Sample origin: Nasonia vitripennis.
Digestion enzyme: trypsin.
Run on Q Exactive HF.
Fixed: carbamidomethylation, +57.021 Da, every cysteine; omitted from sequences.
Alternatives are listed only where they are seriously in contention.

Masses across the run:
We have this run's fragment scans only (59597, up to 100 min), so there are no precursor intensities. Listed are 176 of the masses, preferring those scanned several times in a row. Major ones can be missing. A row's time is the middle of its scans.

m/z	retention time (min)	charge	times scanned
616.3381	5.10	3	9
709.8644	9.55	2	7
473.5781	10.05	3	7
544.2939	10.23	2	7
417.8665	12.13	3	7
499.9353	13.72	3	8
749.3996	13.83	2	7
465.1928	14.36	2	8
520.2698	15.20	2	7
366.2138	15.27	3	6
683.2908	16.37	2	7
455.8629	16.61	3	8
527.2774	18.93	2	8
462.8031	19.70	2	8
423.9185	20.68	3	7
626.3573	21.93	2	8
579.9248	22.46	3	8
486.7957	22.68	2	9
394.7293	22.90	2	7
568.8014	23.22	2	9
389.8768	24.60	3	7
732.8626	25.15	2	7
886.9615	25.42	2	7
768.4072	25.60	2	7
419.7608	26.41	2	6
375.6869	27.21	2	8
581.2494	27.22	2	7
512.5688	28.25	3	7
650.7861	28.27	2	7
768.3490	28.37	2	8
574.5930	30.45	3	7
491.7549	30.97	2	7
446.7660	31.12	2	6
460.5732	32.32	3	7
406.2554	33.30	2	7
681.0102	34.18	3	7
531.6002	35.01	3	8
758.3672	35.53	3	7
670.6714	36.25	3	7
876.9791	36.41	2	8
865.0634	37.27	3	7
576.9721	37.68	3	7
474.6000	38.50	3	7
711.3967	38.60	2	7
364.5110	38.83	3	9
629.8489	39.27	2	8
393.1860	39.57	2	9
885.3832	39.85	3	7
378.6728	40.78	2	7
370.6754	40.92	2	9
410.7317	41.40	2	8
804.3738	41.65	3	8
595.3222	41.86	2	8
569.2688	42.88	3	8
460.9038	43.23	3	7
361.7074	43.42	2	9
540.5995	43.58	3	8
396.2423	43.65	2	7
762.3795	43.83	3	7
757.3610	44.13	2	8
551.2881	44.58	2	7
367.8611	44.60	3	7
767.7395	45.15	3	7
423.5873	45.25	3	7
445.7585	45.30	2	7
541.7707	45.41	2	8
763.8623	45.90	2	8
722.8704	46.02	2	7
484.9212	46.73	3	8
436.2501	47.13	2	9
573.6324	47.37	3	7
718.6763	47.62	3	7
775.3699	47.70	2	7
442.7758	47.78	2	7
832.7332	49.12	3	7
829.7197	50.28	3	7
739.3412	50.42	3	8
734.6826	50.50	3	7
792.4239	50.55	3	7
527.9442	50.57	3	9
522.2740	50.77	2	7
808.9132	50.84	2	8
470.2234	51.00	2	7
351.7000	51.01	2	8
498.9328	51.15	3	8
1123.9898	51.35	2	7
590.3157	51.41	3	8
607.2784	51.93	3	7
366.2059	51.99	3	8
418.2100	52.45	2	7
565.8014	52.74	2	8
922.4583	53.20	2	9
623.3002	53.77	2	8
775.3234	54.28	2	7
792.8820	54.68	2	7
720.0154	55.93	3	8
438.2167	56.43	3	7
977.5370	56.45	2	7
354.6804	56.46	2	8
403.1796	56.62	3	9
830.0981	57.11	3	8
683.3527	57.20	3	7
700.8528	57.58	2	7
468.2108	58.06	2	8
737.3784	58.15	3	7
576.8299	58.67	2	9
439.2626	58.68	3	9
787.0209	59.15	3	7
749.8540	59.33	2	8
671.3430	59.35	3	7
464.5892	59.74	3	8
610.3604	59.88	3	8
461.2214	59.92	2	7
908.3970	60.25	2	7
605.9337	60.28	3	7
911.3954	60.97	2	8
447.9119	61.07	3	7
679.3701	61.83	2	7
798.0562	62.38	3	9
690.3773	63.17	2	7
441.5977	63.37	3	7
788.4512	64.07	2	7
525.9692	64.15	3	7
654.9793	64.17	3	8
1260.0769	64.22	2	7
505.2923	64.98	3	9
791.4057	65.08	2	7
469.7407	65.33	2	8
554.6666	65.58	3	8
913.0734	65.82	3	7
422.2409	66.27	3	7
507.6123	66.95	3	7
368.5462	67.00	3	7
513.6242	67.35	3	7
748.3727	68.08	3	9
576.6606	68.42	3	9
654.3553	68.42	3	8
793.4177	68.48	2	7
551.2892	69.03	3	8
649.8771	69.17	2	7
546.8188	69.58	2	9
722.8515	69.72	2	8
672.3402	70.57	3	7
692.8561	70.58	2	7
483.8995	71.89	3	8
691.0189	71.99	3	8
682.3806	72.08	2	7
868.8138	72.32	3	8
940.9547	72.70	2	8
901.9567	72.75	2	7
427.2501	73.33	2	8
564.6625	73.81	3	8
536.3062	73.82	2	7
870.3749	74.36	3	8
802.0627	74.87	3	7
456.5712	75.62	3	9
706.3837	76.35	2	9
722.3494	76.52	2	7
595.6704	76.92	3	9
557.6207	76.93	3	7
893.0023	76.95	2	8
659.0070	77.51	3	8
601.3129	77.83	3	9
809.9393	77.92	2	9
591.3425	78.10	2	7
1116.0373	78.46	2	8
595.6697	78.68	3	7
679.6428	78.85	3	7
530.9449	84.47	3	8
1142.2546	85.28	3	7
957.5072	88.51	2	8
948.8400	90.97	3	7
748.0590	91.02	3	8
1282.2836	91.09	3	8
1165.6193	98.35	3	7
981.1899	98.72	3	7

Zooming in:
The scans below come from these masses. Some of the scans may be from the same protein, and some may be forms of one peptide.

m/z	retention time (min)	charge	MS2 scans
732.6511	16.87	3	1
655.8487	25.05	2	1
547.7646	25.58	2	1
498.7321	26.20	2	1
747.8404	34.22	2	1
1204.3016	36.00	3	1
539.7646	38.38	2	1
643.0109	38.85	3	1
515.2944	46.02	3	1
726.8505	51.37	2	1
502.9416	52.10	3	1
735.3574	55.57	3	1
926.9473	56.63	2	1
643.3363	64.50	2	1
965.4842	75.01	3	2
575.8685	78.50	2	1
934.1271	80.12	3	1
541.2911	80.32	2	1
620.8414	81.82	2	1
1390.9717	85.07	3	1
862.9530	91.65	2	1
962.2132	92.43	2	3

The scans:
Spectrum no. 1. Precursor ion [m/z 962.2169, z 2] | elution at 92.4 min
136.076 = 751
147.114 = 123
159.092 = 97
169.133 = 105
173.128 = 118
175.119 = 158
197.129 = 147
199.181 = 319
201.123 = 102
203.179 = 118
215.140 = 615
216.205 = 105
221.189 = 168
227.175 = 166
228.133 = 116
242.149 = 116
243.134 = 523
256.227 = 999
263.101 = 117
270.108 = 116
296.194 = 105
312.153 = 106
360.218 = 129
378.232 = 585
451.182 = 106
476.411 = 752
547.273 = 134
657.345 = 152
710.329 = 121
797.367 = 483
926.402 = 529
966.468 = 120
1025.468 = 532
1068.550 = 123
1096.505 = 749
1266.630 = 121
Ions assigned: nothing assigned
Best candidate: not identified

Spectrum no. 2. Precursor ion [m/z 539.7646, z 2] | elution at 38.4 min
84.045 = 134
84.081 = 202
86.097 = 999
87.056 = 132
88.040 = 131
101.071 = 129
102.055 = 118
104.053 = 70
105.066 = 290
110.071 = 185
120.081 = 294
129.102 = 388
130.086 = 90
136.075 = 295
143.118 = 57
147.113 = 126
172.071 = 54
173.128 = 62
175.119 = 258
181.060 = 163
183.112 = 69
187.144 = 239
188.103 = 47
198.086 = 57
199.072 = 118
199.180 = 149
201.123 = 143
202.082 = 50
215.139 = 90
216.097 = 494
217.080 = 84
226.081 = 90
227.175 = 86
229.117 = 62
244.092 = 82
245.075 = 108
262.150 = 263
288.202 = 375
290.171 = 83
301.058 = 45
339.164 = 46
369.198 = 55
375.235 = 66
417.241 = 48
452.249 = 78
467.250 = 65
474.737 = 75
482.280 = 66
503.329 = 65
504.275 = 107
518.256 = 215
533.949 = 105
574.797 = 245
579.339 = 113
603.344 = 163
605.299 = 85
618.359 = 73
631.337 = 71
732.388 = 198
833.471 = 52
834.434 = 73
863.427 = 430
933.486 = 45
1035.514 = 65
Ions assigned: 175.12 y1+ +R | 288.20 y2+ +L | 504.28 y4+ +TD | 603.34 y5+ +V | 732.39 y6+ +E | 863.43 y7+ +M | 216.10 b2+ +SQ | 198.09 b2-H2O+ | 199.07 b2-NH3+ | 188.10 a2+ | 84.05 imm E-H2O | 86.10 imm L/I | 88.04 imm D | 101.07 imm Q | 102.06 imm E | 104.05 imm M
Best candidate: SQMEVTDLR (prob. 99%)
Protein: Poly(A) polymerase (A0A7M7H6F6)
Likely also present: QDIILSNSEDKSIR/3 at m/z 539.95, with 244.09 b2+ | 375.24 y3+ | 503.33 y4+ | 618.36 y5+ | 834.43 y7+

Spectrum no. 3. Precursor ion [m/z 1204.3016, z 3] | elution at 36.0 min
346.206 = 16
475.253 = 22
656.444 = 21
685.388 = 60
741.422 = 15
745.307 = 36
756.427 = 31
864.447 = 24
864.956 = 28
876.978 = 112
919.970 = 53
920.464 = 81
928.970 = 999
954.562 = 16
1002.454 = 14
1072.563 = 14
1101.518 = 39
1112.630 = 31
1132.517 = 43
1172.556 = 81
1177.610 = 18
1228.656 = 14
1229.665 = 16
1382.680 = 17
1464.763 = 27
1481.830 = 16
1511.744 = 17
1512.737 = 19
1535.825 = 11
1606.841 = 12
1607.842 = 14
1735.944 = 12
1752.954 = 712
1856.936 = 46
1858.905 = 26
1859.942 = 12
Ions assigned: nothing assigned
Best candidate: no peptide assigned

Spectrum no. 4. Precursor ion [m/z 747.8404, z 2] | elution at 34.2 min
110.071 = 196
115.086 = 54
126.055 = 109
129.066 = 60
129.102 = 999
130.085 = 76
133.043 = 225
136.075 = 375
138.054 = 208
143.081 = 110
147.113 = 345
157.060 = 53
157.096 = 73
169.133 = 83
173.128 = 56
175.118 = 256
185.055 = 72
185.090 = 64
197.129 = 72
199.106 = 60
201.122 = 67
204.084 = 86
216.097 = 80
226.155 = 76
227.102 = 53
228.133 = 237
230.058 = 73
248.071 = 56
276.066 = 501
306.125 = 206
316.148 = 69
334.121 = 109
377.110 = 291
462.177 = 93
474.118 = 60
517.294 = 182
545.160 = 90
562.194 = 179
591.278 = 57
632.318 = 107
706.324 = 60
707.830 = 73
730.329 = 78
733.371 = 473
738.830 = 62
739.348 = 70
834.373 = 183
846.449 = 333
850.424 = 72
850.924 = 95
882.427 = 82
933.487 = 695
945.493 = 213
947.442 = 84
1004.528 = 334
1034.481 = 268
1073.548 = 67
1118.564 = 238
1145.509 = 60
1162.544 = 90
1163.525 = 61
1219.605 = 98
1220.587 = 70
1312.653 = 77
Ions assigned: 147.11 y1+ +K | 517.29 y4+ +EQI | 632.32 y5+ +D | 733.37 y6+ +T | 846.45 y7+ +L | 933.49 y8+ +S | 1004.53 y9+ +A | 1118.56 y10+ +N | 1219.61 y11+ +T | 276.07 b2+ +CD | 377.11 b3+ +T | 562.19 b5+ +NA | 129.10 y1-H2O+ | 130.09 y1-NH3+ | 545.16 b5-NH3+ | 133.04 a1+ | 248.07 a2+ | 738.83 p-H2O++ | 173.13 int. SL-CO | 201.12 int. SL | 216.10 int. TN
Best candidate: CDTNASLTDEQIK (prob. 99%)
Protein: Vacuolar protein sorting-associated protein 16 homolog (A0A7M6UNF1)

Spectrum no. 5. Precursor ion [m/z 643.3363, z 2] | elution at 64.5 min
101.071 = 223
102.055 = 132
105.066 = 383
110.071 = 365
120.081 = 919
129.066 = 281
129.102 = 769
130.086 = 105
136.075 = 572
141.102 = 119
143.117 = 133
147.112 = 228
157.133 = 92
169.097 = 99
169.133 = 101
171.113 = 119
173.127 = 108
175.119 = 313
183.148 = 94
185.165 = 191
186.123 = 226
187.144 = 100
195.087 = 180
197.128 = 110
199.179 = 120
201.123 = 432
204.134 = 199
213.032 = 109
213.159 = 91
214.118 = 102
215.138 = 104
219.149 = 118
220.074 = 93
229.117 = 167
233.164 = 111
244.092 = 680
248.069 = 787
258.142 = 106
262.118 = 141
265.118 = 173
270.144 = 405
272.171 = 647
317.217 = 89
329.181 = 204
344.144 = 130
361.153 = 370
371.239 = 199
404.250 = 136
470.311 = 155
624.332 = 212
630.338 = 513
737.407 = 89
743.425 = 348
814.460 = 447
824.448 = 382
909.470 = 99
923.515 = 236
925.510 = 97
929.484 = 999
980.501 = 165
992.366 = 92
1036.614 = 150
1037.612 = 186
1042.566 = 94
Ions assigned: 175.12 y1+ +R | 272.17 y2+ +P | 371.24 y3+ +V | 470.31 y4+ +V | 630.34 y5+ +C | 743.43 y6+ +L | 814.46 y7+ +A | 929.48 y8+ +D | 1042.57 y9+ +I | 129.07 b2+ +GA | 244.09 b3+ +D | 101.07 a2+ | 344.14 int. DID
Best candidate: GADIDALCVVPR (prob. 90%)
Protein: Poly(A) polymerase (A0A7M7H6F6)

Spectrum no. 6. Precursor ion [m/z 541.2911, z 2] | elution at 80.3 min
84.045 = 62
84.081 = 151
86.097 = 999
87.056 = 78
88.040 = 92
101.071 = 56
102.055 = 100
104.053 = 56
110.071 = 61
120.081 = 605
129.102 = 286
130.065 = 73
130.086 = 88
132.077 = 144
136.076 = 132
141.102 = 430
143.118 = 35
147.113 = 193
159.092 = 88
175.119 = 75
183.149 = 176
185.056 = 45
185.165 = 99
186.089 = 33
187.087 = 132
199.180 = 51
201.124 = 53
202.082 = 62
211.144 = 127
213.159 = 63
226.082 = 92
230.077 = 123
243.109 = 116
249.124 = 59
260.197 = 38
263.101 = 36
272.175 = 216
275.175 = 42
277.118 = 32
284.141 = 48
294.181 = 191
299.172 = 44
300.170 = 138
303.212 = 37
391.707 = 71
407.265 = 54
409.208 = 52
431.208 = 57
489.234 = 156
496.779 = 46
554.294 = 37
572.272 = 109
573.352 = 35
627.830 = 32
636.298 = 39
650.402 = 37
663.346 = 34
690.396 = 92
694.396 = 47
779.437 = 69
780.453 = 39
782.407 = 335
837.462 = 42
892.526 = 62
Ions assigned: 147.11 y1+ +K | 294.18 y2+ +F | 409.21 y3+ +D | 572.27 y4+ +Y | 782.41 y6+ +PI | 391.71 y6++ | 300.17 b2+ +LW | 129.10 y1-H2O+ | 130.09 y1-NH3+ | 272.18 a2+ | 183.15 int. PI-CO | 211.14 int. PI | 263.10 int. DF | 284.14 int. WP | 489.23 int. PIYD | 636.30 int. PIYDF | 84.08 imm K-NH3 | 86.10 imm L/I | 88.04 imm D | 120.08 imm F | 136.08 imm Y | 159.09 imm W
Best candidate: LWPIYDFK (prob. 99%)
Protein: Purple acid phosphatase (A0A7M7LMF6)

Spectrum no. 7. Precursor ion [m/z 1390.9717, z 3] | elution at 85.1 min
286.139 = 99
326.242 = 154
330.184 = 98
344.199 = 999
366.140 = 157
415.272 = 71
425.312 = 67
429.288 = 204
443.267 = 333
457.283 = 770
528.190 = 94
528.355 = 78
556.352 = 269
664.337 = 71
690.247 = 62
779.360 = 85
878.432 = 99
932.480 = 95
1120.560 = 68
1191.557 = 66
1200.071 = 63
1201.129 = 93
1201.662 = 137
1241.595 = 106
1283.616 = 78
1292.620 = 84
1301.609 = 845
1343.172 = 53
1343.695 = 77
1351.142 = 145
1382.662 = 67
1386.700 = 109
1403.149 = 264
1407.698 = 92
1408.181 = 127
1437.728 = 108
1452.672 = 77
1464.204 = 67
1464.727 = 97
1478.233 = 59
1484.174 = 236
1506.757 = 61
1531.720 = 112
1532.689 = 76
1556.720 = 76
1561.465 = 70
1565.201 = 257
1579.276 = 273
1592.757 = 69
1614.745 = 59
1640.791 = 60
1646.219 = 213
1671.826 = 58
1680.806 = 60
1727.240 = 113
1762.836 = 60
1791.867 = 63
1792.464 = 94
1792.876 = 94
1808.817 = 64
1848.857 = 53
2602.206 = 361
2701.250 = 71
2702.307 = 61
Ions assigned: nothing assigned
Best candidate: unidentified

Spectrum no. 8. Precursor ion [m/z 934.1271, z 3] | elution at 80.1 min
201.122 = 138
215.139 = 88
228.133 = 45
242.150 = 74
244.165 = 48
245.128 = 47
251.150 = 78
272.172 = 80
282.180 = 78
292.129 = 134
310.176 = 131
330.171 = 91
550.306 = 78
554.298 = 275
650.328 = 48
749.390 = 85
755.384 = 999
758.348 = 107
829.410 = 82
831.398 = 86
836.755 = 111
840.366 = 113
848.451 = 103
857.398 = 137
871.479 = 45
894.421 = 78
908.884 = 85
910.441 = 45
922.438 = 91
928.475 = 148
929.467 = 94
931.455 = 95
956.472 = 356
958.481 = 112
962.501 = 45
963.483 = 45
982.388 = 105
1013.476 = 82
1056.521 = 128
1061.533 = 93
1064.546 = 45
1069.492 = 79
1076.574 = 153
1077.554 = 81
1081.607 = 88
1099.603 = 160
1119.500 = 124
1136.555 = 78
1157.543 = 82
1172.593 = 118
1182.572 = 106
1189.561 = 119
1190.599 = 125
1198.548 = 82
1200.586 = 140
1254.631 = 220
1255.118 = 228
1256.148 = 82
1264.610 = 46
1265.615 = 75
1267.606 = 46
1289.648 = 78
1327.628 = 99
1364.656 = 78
Ions assigned: 650.33 y5+ | 749.39 y6+ +V | 848.45 y7+ +V | 1076.57 y9+ +DI | 931.46 y16++ | 1056.52 y18++ +HI | 1254.63 y22++ | 836.76 y22+++ | 292.13 b2+ +YQ | 1172.59 b10+ | 922.44 y16-H2O++
Best candidate: YQPEAVHIAYGEDIHDIVVTWSTR selected as M+1 (prob. 85%)
Protein: Purple acid phosphatase (A0A7M7LMF6)

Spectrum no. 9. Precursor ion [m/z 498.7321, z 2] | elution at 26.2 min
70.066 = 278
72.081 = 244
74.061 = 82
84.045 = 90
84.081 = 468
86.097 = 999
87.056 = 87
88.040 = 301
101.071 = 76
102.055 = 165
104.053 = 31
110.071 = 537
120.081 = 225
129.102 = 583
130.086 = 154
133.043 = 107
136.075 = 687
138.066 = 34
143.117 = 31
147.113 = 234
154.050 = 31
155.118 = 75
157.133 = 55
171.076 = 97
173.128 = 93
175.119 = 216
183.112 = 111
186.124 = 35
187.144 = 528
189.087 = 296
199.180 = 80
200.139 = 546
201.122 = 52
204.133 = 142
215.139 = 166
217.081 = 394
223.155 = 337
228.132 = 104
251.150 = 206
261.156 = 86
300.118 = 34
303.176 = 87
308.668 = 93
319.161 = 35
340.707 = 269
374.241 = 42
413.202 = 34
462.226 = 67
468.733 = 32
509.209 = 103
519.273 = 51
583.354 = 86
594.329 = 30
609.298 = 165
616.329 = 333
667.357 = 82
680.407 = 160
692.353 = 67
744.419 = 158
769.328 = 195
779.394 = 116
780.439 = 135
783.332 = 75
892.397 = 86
Ions assigned: 147.11 y1+ +K | 462.23 y4+ +NNS | 609.30 y5+ +F | 769.33 y6+ +C | 228.13 b2+ +NL | 129.10 y1-H2O+ | 130.09 y1-NH3+ | 87.06 a1+ | 200.14 a2+ | 84.08 imm K-NH3 | 86.10 imm L/I | 120.08 imm F | 133.04 imm C(cam)
Best candidate: NLCFNNSK (prob. 95%)
Protein: Synembryn (A0A7M7G9Q7)

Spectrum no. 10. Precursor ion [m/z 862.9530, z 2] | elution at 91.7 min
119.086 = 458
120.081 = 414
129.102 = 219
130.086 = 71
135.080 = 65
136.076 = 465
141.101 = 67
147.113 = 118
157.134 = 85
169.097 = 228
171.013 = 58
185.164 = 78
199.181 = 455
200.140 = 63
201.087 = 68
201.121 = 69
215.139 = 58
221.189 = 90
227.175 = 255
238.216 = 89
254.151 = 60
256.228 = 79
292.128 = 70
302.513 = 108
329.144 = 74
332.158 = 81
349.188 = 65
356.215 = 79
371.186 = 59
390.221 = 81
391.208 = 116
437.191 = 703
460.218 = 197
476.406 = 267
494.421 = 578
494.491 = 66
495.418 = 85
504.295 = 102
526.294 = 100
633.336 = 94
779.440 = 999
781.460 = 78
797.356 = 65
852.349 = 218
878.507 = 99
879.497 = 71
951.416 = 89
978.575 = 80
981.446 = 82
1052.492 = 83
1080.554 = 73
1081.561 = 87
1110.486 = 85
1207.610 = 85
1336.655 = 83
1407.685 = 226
Ions assigned: nothing assigned
Best candidate: unknown

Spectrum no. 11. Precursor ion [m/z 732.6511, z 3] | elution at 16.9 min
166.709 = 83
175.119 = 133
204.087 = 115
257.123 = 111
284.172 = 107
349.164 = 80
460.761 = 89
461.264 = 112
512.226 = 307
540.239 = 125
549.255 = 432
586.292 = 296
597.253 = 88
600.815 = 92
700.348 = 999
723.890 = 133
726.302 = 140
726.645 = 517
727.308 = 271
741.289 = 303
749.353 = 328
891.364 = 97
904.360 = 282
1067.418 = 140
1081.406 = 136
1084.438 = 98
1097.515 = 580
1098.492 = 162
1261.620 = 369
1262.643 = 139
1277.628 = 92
Ions assigned: nothing assigned
Best candidate: unassigned

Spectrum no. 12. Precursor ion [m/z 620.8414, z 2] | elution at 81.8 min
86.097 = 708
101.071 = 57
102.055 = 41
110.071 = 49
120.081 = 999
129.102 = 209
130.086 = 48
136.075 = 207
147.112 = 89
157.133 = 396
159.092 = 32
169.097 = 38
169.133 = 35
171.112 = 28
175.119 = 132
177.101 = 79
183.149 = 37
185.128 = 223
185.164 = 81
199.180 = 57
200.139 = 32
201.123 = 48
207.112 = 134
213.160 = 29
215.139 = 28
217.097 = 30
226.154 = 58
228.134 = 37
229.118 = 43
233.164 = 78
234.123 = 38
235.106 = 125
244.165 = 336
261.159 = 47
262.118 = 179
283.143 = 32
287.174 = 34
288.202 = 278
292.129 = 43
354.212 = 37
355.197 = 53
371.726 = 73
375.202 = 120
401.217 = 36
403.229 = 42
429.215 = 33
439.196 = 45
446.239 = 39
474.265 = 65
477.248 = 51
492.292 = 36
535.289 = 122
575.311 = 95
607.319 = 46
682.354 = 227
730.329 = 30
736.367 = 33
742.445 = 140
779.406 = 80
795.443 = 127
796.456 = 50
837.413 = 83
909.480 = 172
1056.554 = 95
Ions assigned: 147.11 y1+ +K | 244.17 y2+ +P | 535.29 y4+ +YQ | 682.35 y5+ +F | 795.44 y6+ +L | 909.48 y7+ +N | 1056.55 y8+ +F | 185.13 b2+ +AL | 446.24 b4+ +FN | 129.10 y1-H2O+ | 130.09 y1-NH3+ | 226.15 y2-H2O+ | 354.21 y3-H2O+ | 355.20 y3-NH3+ | 429.22 b4-NH3+ | 157.13 a2+ | 200.14 int. NL-CO | 228.13 int. NL | 233.16 int. LF-CO | 234.12 int. FN-CO | 261.16 int. LF | 262.12 int. FN | 292.13 int. YQ | 375.20 int. LFN | 439.20 int. FYQ | 86.10 imm L/I | 101.07 imm Q | 120.08 imm F | 136.08 imm Y
Best candidate: ALFNLFYQPK (prob. 99%)
Protein: Synembryn (A0A7M7G9Q7)

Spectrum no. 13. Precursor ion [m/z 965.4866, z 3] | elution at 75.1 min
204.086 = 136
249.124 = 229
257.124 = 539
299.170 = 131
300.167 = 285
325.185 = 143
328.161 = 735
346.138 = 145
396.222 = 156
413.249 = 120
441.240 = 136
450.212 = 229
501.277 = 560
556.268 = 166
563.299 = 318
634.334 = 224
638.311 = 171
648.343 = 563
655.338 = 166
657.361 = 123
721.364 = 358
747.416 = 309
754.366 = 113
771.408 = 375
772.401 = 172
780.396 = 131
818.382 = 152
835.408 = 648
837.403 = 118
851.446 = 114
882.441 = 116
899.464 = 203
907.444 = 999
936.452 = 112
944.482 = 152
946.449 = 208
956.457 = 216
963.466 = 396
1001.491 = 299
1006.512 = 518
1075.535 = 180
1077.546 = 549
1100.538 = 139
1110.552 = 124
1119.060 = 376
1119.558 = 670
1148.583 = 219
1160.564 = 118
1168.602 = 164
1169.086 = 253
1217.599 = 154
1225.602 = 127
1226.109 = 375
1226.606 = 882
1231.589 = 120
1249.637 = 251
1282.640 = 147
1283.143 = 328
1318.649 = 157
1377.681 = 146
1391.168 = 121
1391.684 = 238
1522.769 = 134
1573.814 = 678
Ions assigned: nothing assigned
Best candidate: no peptide assigned

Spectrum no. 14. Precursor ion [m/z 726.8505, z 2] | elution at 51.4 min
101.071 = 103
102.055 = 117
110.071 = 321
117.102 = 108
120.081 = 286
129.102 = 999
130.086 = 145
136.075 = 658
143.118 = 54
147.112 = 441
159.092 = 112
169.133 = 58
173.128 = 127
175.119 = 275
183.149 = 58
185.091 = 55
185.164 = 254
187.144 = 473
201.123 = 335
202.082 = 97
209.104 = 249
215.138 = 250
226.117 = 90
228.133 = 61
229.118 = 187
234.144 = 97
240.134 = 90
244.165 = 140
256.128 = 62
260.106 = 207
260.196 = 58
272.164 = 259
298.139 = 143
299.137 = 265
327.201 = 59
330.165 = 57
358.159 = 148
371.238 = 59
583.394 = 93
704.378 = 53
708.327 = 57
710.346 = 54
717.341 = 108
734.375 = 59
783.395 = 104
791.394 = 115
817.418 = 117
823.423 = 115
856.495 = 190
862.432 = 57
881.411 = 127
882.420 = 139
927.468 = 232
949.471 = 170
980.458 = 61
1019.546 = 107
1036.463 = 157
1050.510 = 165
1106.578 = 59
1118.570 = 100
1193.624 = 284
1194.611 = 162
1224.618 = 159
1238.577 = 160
Ions assigned: 147.11 y1+ +K | 244.17 y2+ +P | 791.39 y7+ | 949.47 y9+ +SA | 1050.51 y10+ +T | 1238.58 y12+ +GM | 215.14 b2+ +TL | 862.43 b9+ | 129.10 y1-H2O+ | 130.09 y1-NH3+ | 187.14 a2+ | 298.14 int. AEP | 102.06 imm E
Best candidate: TLGMTSAISM[+15.9949]AEPK (prob. 90%)
Protein: Poly(A) polymerase (A0A7M7H6F6)

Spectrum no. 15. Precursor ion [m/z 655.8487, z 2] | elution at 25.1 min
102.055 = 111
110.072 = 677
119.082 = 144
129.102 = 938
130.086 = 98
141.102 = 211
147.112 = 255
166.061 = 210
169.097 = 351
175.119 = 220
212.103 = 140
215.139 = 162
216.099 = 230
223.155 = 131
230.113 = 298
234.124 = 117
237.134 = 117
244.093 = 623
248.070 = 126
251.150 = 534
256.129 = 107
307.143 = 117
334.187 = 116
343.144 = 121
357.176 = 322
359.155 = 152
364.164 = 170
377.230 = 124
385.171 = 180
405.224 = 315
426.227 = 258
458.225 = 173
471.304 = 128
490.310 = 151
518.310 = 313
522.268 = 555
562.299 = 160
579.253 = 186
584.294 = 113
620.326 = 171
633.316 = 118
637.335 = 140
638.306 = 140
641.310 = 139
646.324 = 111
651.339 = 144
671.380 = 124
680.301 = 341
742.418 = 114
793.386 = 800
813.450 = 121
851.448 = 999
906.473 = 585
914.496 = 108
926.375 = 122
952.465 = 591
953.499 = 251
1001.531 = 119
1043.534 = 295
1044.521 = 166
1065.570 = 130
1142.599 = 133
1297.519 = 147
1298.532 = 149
Ions assigned: 147.11 y1+ +K | 307.14 y2+ +C | 364.16 y3+ +G | 579.25 y6+ +GSA | 680.30 y7+ +T | 793.39 y8+ +I | 906.47 y9+ +I | 1043.53 y10+ +H | 522.27 y10++ | 1142.60 y11+ +V | 620.33 y12++ +P | 169.10 b2+ +AP | 405.22 b4+ +VH | 518.31 b5+ +I | 129.10 y1-H2O+ | 130.09 y1-NH3+ | 141.10 a2+ | 377.23 a4+ | 490.31 a5+ | 216.10 int. GSA | 334.19 int. PVH | 110.07 imm H
Best candidate: APVHIITGSAGCK (prob. 99%)
Protein: Purple acid phosphatase (A0A7M7LMF6)

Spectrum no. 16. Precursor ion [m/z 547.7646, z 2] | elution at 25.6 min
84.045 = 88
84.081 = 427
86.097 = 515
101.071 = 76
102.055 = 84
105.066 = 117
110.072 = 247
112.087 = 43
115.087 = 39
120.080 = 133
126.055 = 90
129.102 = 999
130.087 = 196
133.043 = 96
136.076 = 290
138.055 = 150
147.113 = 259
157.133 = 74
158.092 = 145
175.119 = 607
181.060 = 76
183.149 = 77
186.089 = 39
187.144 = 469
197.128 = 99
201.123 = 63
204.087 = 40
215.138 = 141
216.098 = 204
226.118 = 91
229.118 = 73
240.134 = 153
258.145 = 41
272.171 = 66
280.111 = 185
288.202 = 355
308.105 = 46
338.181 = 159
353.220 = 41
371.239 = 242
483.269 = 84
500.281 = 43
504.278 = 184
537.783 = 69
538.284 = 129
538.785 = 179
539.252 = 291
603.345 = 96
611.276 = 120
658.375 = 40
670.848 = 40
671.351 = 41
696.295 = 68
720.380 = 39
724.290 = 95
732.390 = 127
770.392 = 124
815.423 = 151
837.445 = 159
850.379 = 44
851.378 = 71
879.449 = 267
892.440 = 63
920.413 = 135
Against scan 2, the neutral mass is about 16.00 Da heavier. Recurring here: that scan's b2+, y1+, y2+, y4+, y5+ and y6+.
Ions assigned: 175.12 y1+ +R | 288.20 y2+ +L | 504.28 y4+ +TD | 603.35 y5+ +V | 732.39 y6+ +E | 216.10 b2+ +SQ | 920.41 b8+ | 158.09 y1-NH3+ | 815.42 y7-CH4SO+ | 539.25 p-NH3++ | 84.05 imm E-H2O | 86.10 imm L/I | 101.07 imm Q | 102.06 imm E | 112.09 imm R-NH3
Best candidate: SQM[+15.9949]EVTDLR (prob. 80%); or CFMREPVR (prob. 5%)
More than one sequence is compatible with the scan.
Protein: Poly(A) polymerase (A0A7M7H6F6), if the peptide is right

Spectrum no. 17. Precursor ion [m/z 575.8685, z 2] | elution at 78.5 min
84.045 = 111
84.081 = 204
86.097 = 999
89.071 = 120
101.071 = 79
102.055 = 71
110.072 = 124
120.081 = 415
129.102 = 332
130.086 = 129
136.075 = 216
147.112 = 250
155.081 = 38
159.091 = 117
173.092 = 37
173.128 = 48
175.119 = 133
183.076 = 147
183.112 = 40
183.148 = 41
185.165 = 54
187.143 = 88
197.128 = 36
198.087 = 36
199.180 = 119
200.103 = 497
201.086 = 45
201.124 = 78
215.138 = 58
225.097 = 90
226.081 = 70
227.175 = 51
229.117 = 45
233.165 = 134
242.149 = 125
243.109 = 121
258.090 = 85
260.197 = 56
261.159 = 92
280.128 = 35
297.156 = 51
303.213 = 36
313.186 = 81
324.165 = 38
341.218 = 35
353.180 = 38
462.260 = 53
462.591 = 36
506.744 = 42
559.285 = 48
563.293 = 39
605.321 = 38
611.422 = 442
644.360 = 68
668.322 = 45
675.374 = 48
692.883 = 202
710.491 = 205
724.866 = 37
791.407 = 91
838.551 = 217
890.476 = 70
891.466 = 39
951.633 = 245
Ions assigned: 175.12 y1+ +R | 611.42 y5+ | 710.49 y6+ +V | 838.55 y7+ +Q | 951.63 y8+ +L | 200.10 b2+ +AQ | 313.19 b3+ +L | 183.08 b2-NH3+ | 341.22 int. LQV | 84.05 imm Q-NH3 | 86.10 imm L/I | 101.07 imm Q
Best candidate: AQLQVPLLLR (prob. 99%)
Protein: Vacuolar protein sorting-associated protein 16 homolog (A0A7M6UNF1)

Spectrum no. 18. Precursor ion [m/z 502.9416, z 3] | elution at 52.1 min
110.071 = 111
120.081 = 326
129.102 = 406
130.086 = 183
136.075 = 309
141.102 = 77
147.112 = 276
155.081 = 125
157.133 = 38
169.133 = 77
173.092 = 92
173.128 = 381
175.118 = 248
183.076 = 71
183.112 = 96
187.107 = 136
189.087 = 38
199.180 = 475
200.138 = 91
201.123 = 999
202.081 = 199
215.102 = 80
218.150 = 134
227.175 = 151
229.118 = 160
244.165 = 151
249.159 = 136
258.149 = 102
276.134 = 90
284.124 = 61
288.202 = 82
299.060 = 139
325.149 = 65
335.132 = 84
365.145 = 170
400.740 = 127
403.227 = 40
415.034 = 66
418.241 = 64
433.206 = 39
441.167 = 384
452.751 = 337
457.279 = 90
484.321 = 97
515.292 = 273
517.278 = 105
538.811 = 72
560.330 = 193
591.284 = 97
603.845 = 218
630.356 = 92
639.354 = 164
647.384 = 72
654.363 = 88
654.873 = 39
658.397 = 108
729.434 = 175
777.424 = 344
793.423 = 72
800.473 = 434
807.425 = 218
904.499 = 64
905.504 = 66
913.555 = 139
Ions assigned: 175.12 y1+ +R | 658.40 y5+ | 729.43 y6+ +A | 800.47 y7+ +A | 400.74 y7++ | 913.56 y8+ +I | 457.28 y8++ | 538.81 y9++ +Y | 639.35 y11++ +SN | 229.12 b2+ +DL | 200.14 y3-NH3++ | 201.12 a2+ | 365.15 int. SNY | 136.08 imm Y
Best candidate: DLSNYIAANQIKR selected as M+1 (prob. 99%)
Protein: Poly(A) polymerase (A0A7M7H6F6)

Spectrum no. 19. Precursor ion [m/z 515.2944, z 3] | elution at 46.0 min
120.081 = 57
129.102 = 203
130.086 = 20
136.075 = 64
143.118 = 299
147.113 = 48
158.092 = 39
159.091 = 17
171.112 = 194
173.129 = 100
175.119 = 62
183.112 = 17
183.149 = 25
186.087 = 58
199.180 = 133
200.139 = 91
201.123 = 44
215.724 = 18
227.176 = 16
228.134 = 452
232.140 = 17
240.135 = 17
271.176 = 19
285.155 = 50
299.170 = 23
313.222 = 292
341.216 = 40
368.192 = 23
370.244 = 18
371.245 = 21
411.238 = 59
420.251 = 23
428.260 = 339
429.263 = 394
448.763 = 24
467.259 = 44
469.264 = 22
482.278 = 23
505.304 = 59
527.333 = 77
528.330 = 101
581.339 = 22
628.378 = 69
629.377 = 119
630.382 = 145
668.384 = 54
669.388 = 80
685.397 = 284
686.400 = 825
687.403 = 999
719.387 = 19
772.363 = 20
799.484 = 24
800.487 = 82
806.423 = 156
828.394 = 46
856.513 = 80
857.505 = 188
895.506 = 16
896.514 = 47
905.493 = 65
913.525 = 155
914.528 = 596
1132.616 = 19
Ions assigned: 147.11 y1+ +K | 719.39 y6+ | 806.42 y7+ +S | 905.49 y8+ +V | 1132.62 y10+ +NL | 227.18 b2+ +IL | 341.22 b3+ +N | 129.10 y1-H2O+ | 130.09 y1-NH3+ | 199.18 a2+ | 313.22 a3+
Best candidate: ILNANLVSSDELKK (prob. 90%)
Protein: Pyruvate dehydrogenase E1 component subunit alpha (A0A7M7TEJ1)

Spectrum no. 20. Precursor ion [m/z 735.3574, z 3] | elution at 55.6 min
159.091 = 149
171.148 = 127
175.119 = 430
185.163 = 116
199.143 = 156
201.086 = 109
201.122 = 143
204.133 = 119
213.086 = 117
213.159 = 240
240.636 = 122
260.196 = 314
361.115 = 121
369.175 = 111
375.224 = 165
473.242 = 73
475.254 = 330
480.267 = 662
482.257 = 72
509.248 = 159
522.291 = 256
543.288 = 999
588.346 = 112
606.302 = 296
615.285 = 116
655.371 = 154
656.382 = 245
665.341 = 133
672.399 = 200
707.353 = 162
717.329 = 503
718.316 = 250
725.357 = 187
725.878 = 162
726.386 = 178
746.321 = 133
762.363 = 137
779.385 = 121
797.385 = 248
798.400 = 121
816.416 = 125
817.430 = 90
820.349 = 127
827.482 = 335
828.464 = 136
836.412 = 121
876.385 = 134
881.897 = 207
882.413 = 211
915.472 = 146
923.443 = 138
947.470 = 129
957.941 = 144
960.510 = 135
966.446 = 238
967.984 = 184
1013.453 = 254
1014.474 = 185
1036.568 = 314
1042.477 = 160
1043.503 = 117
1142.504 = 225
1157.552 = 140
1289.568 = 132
Ions assigned: 175.12 y1+ +R | 797.39 y6+ | 1013.45 y8+ +SE | 1142.50 y9+ +E | 1289.57 y10+ +F | 881.90 y14++ | 201.09 b2+ +EA | 816.42 b7+ | 915.47 b8+ +V | 779.39 y6-H2O+ | 522.29 b5-NH3+ | 798.40 b7-H2O+
Best candidate: EALKPYNVFESEEELNHR (prob. 90%)
Protein: Poly(A) polymerase (A0A7M7H6F6)

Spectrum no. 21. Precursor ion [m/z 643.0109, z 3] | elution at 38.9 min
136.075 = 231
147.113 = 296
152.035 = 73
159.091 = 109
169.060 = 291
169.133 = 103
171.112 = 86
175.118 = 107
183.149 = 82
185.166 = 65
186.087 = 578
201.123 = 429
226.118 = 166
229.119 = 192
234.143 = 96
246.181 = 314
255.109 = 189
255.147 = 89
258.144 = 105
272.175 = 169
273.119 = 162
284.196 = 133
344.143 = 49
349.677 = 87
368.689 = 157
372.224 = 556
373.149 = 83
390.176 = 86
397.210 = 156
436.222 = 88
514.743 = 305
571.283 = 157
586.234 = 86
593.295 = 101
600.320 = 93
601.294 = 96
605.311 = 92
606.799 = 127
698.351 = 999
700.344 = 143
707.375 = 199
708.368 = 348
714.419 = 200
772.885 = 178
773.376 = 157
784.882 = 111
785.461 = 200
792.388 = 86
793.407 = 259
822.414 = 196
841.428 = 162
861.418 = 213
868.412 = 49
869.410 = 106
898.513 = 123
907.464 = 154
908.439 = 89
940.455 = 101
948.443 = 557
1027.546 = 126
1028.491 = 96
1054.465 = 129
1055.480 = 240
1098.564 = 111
Ions assigned: 147.11 y1+ +K | 246.18 y2+ +V | 600.32 y10++ | 772.89 y13++ +ETD | 822.41 y14++ +V | 907.46 y16++ +GL | 605.31 y16+++ | 171.11 b2+ +IG | 284.20 b3+ +L | 841.43 b15++
Best candidate: IGLVETDKNDRPIDDVK (prob. 99%)
Protein: Peptidyl-prolyl cis-trans isomerase (100119303, A0A7M6UVM1)

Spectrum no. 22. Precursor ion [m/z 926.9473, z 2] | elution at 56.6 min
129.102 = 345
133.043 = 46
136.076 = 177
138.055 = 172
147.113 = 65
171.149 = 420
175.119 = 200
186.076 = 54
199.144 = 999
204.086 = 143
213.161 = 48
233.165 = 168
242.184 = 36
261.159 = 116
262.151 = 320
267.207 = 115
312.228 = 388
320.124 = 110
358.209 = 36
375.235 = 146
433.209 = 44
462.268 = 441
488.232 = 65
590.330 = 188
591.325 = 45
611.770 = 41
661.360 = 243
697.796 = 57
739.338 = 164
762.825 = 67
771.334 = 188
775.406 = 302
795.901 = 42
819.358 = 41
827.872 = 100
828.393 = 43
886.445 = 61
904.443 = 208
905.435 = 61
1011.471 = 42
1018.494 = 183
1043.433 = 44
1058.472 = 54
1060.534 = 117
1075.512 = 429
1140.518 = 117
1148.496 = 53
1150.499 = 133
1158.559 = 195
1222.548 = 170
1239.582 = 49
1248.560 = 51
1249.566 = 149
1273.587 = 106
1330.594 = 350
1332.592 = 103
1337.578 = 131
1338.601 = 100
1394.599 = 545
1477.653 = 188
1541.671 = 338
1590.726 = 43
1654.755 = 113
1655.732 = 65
Ions assigned: 175.12 y1+ +R | 262.15 y2+ +S | 375.24 y3+ +L | 462.27 y4+ +S | 590.33 y5+ +Q | 661.36 y6+ +A | 775.41 y7+ +N | 904.44 y8+ +E | 1018.49 y9+ +N | 1075.51 y10+ +G | 1222.55 y11+ +M[+15.9949] | 611.77 y11++ | 1337.58 y12+ +D | 1394.60 y13+ +G | 697.80 y13++ | 1541.67 y14+ +F | 771.33 y14++ | 1654.76 y15+ +I | 827.87 y15++ | 199.14 b2+ +VV | 312.23 b3+ +I | 358.21 y3-NH3+ | 886.45 y8-H2O+ | 1058.47 y10-NH3+ | 1330.59 y13-CH4SO+ | 739.34 y14-CH4SO++ | 762.83 y14-NH3++ | 819.36 y15-NH3++ | 171.15 a2+ | 213.16 int. VI | 233.17 int. IF-CO | 261.16 int. IF | 320.12 int. FGD | 433.21 int. IFGD
Best candidate: VVIFGDM[+15.9949]GNENAQSLSR (prob. 99%)
Protein: Purple acid phosphatase (A0A7M7LMF6)

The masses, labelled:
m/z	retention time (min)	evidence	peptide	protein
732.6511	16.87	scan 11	unknown	-
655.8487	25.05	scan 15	APVHIITGSAGCK	Purple acid phosphatase (A0A7M7LMF6)
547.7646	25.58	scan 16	SQM[+15.9949]EVTDLR (uncertain)	Poly(A) polymerase (A0A7M7H6F6), if the peptide is right
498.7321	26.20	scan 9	NLCFNNSK	Synembryn (A0A7M7G9Q7)
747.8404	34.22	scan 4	CDTNASLTDEQIK	Vacuolar protein sorting-associated protein 16 homolog (A0A7M6UNF1)
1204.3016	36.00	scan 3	unknown	-
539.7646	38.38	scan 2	SQMEVTDLR	Poly(A) polymerase (A0A7M7H6F6)
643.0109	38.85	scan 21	IGLVETDKNDRPIDDVK	Peptidyl-prolyl cis-trans isomerase (A0A7M6UVM1)
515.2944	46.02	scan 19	ILNANLVSSDELKK	Pyruvate dehydrogenase E1 component subunit alpha (A0A7M7TEJ1)
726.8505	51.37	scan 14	TLGMTSAISM[+15.9949]AEPK	Poly(A) polymerase (A0A7M7H6F6)
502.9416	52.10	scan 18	DLSNYIAANQIKR selected as M+1	Poly(A) polymerase (A0A7M7H6F6)
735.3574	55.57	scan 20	EALKPYNVFESEEELNHR	Poly(A) polymerase (A0A7M7H6F6)
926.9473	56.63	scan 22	VVIFGDM[+15.9949]GNENAQSLSR	Purple acid phosphatase (A0A7M7LMF6)
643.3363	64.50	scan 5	GADIDALCVVPR	Poly(A) polymerase (A0A7M7H6F6)
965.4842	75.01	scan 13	unknown	-
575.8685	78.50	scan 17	AQLQVPLLLR	Vacuolar protein sorting-associated protein 16 homolog (A0A7M6UNF1)
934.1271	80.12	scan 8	YQPEAVHIAYGEDIHDIVVTWSTR selected as M+1	Purple acid phosphatase (A0A7M7LMF6)
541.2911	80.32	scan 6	LWPIYDFK	Purple acid phosphatase (A0A7M7LMF6)
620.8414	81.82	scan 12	ALFNLFYQPK	Synembryn (A0A7M7G9Q7)
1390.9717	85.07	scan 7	unknown	-
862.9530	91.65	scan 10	unknown	-
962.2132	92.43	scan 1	unknown	-

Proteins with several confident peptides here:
- Scans 2, 5, 14, 18 and 20: 5 peptides of Poly(A) polymerase (A0A7M7H6F6). These scans cover residues 24-37, 49-66, 116-127, 144-152 and 492-504 of its 630 residues. Scan 16 may belong here too.
- Scans 4 and 17: 2 peptides of Vacuolar protein sorting-associated protein 16 homolog (A0A7M6UNF1). These scans cover residues 544-553 and 659-671 of its 835 residues.
- Scans 6, 8, 15 and 22: 4 peptides of Purple acid phosphatase (A0A7M7LMF6). These scans cover residues 37-60, 142-158, 349-356 and 371-383 of its 450 residues.
- Scans 9 and 12: 2 peptides of Synembryn (A0A7M7G9Q7). These scans cover residues 219-228 and 247-254 of its 525 residues.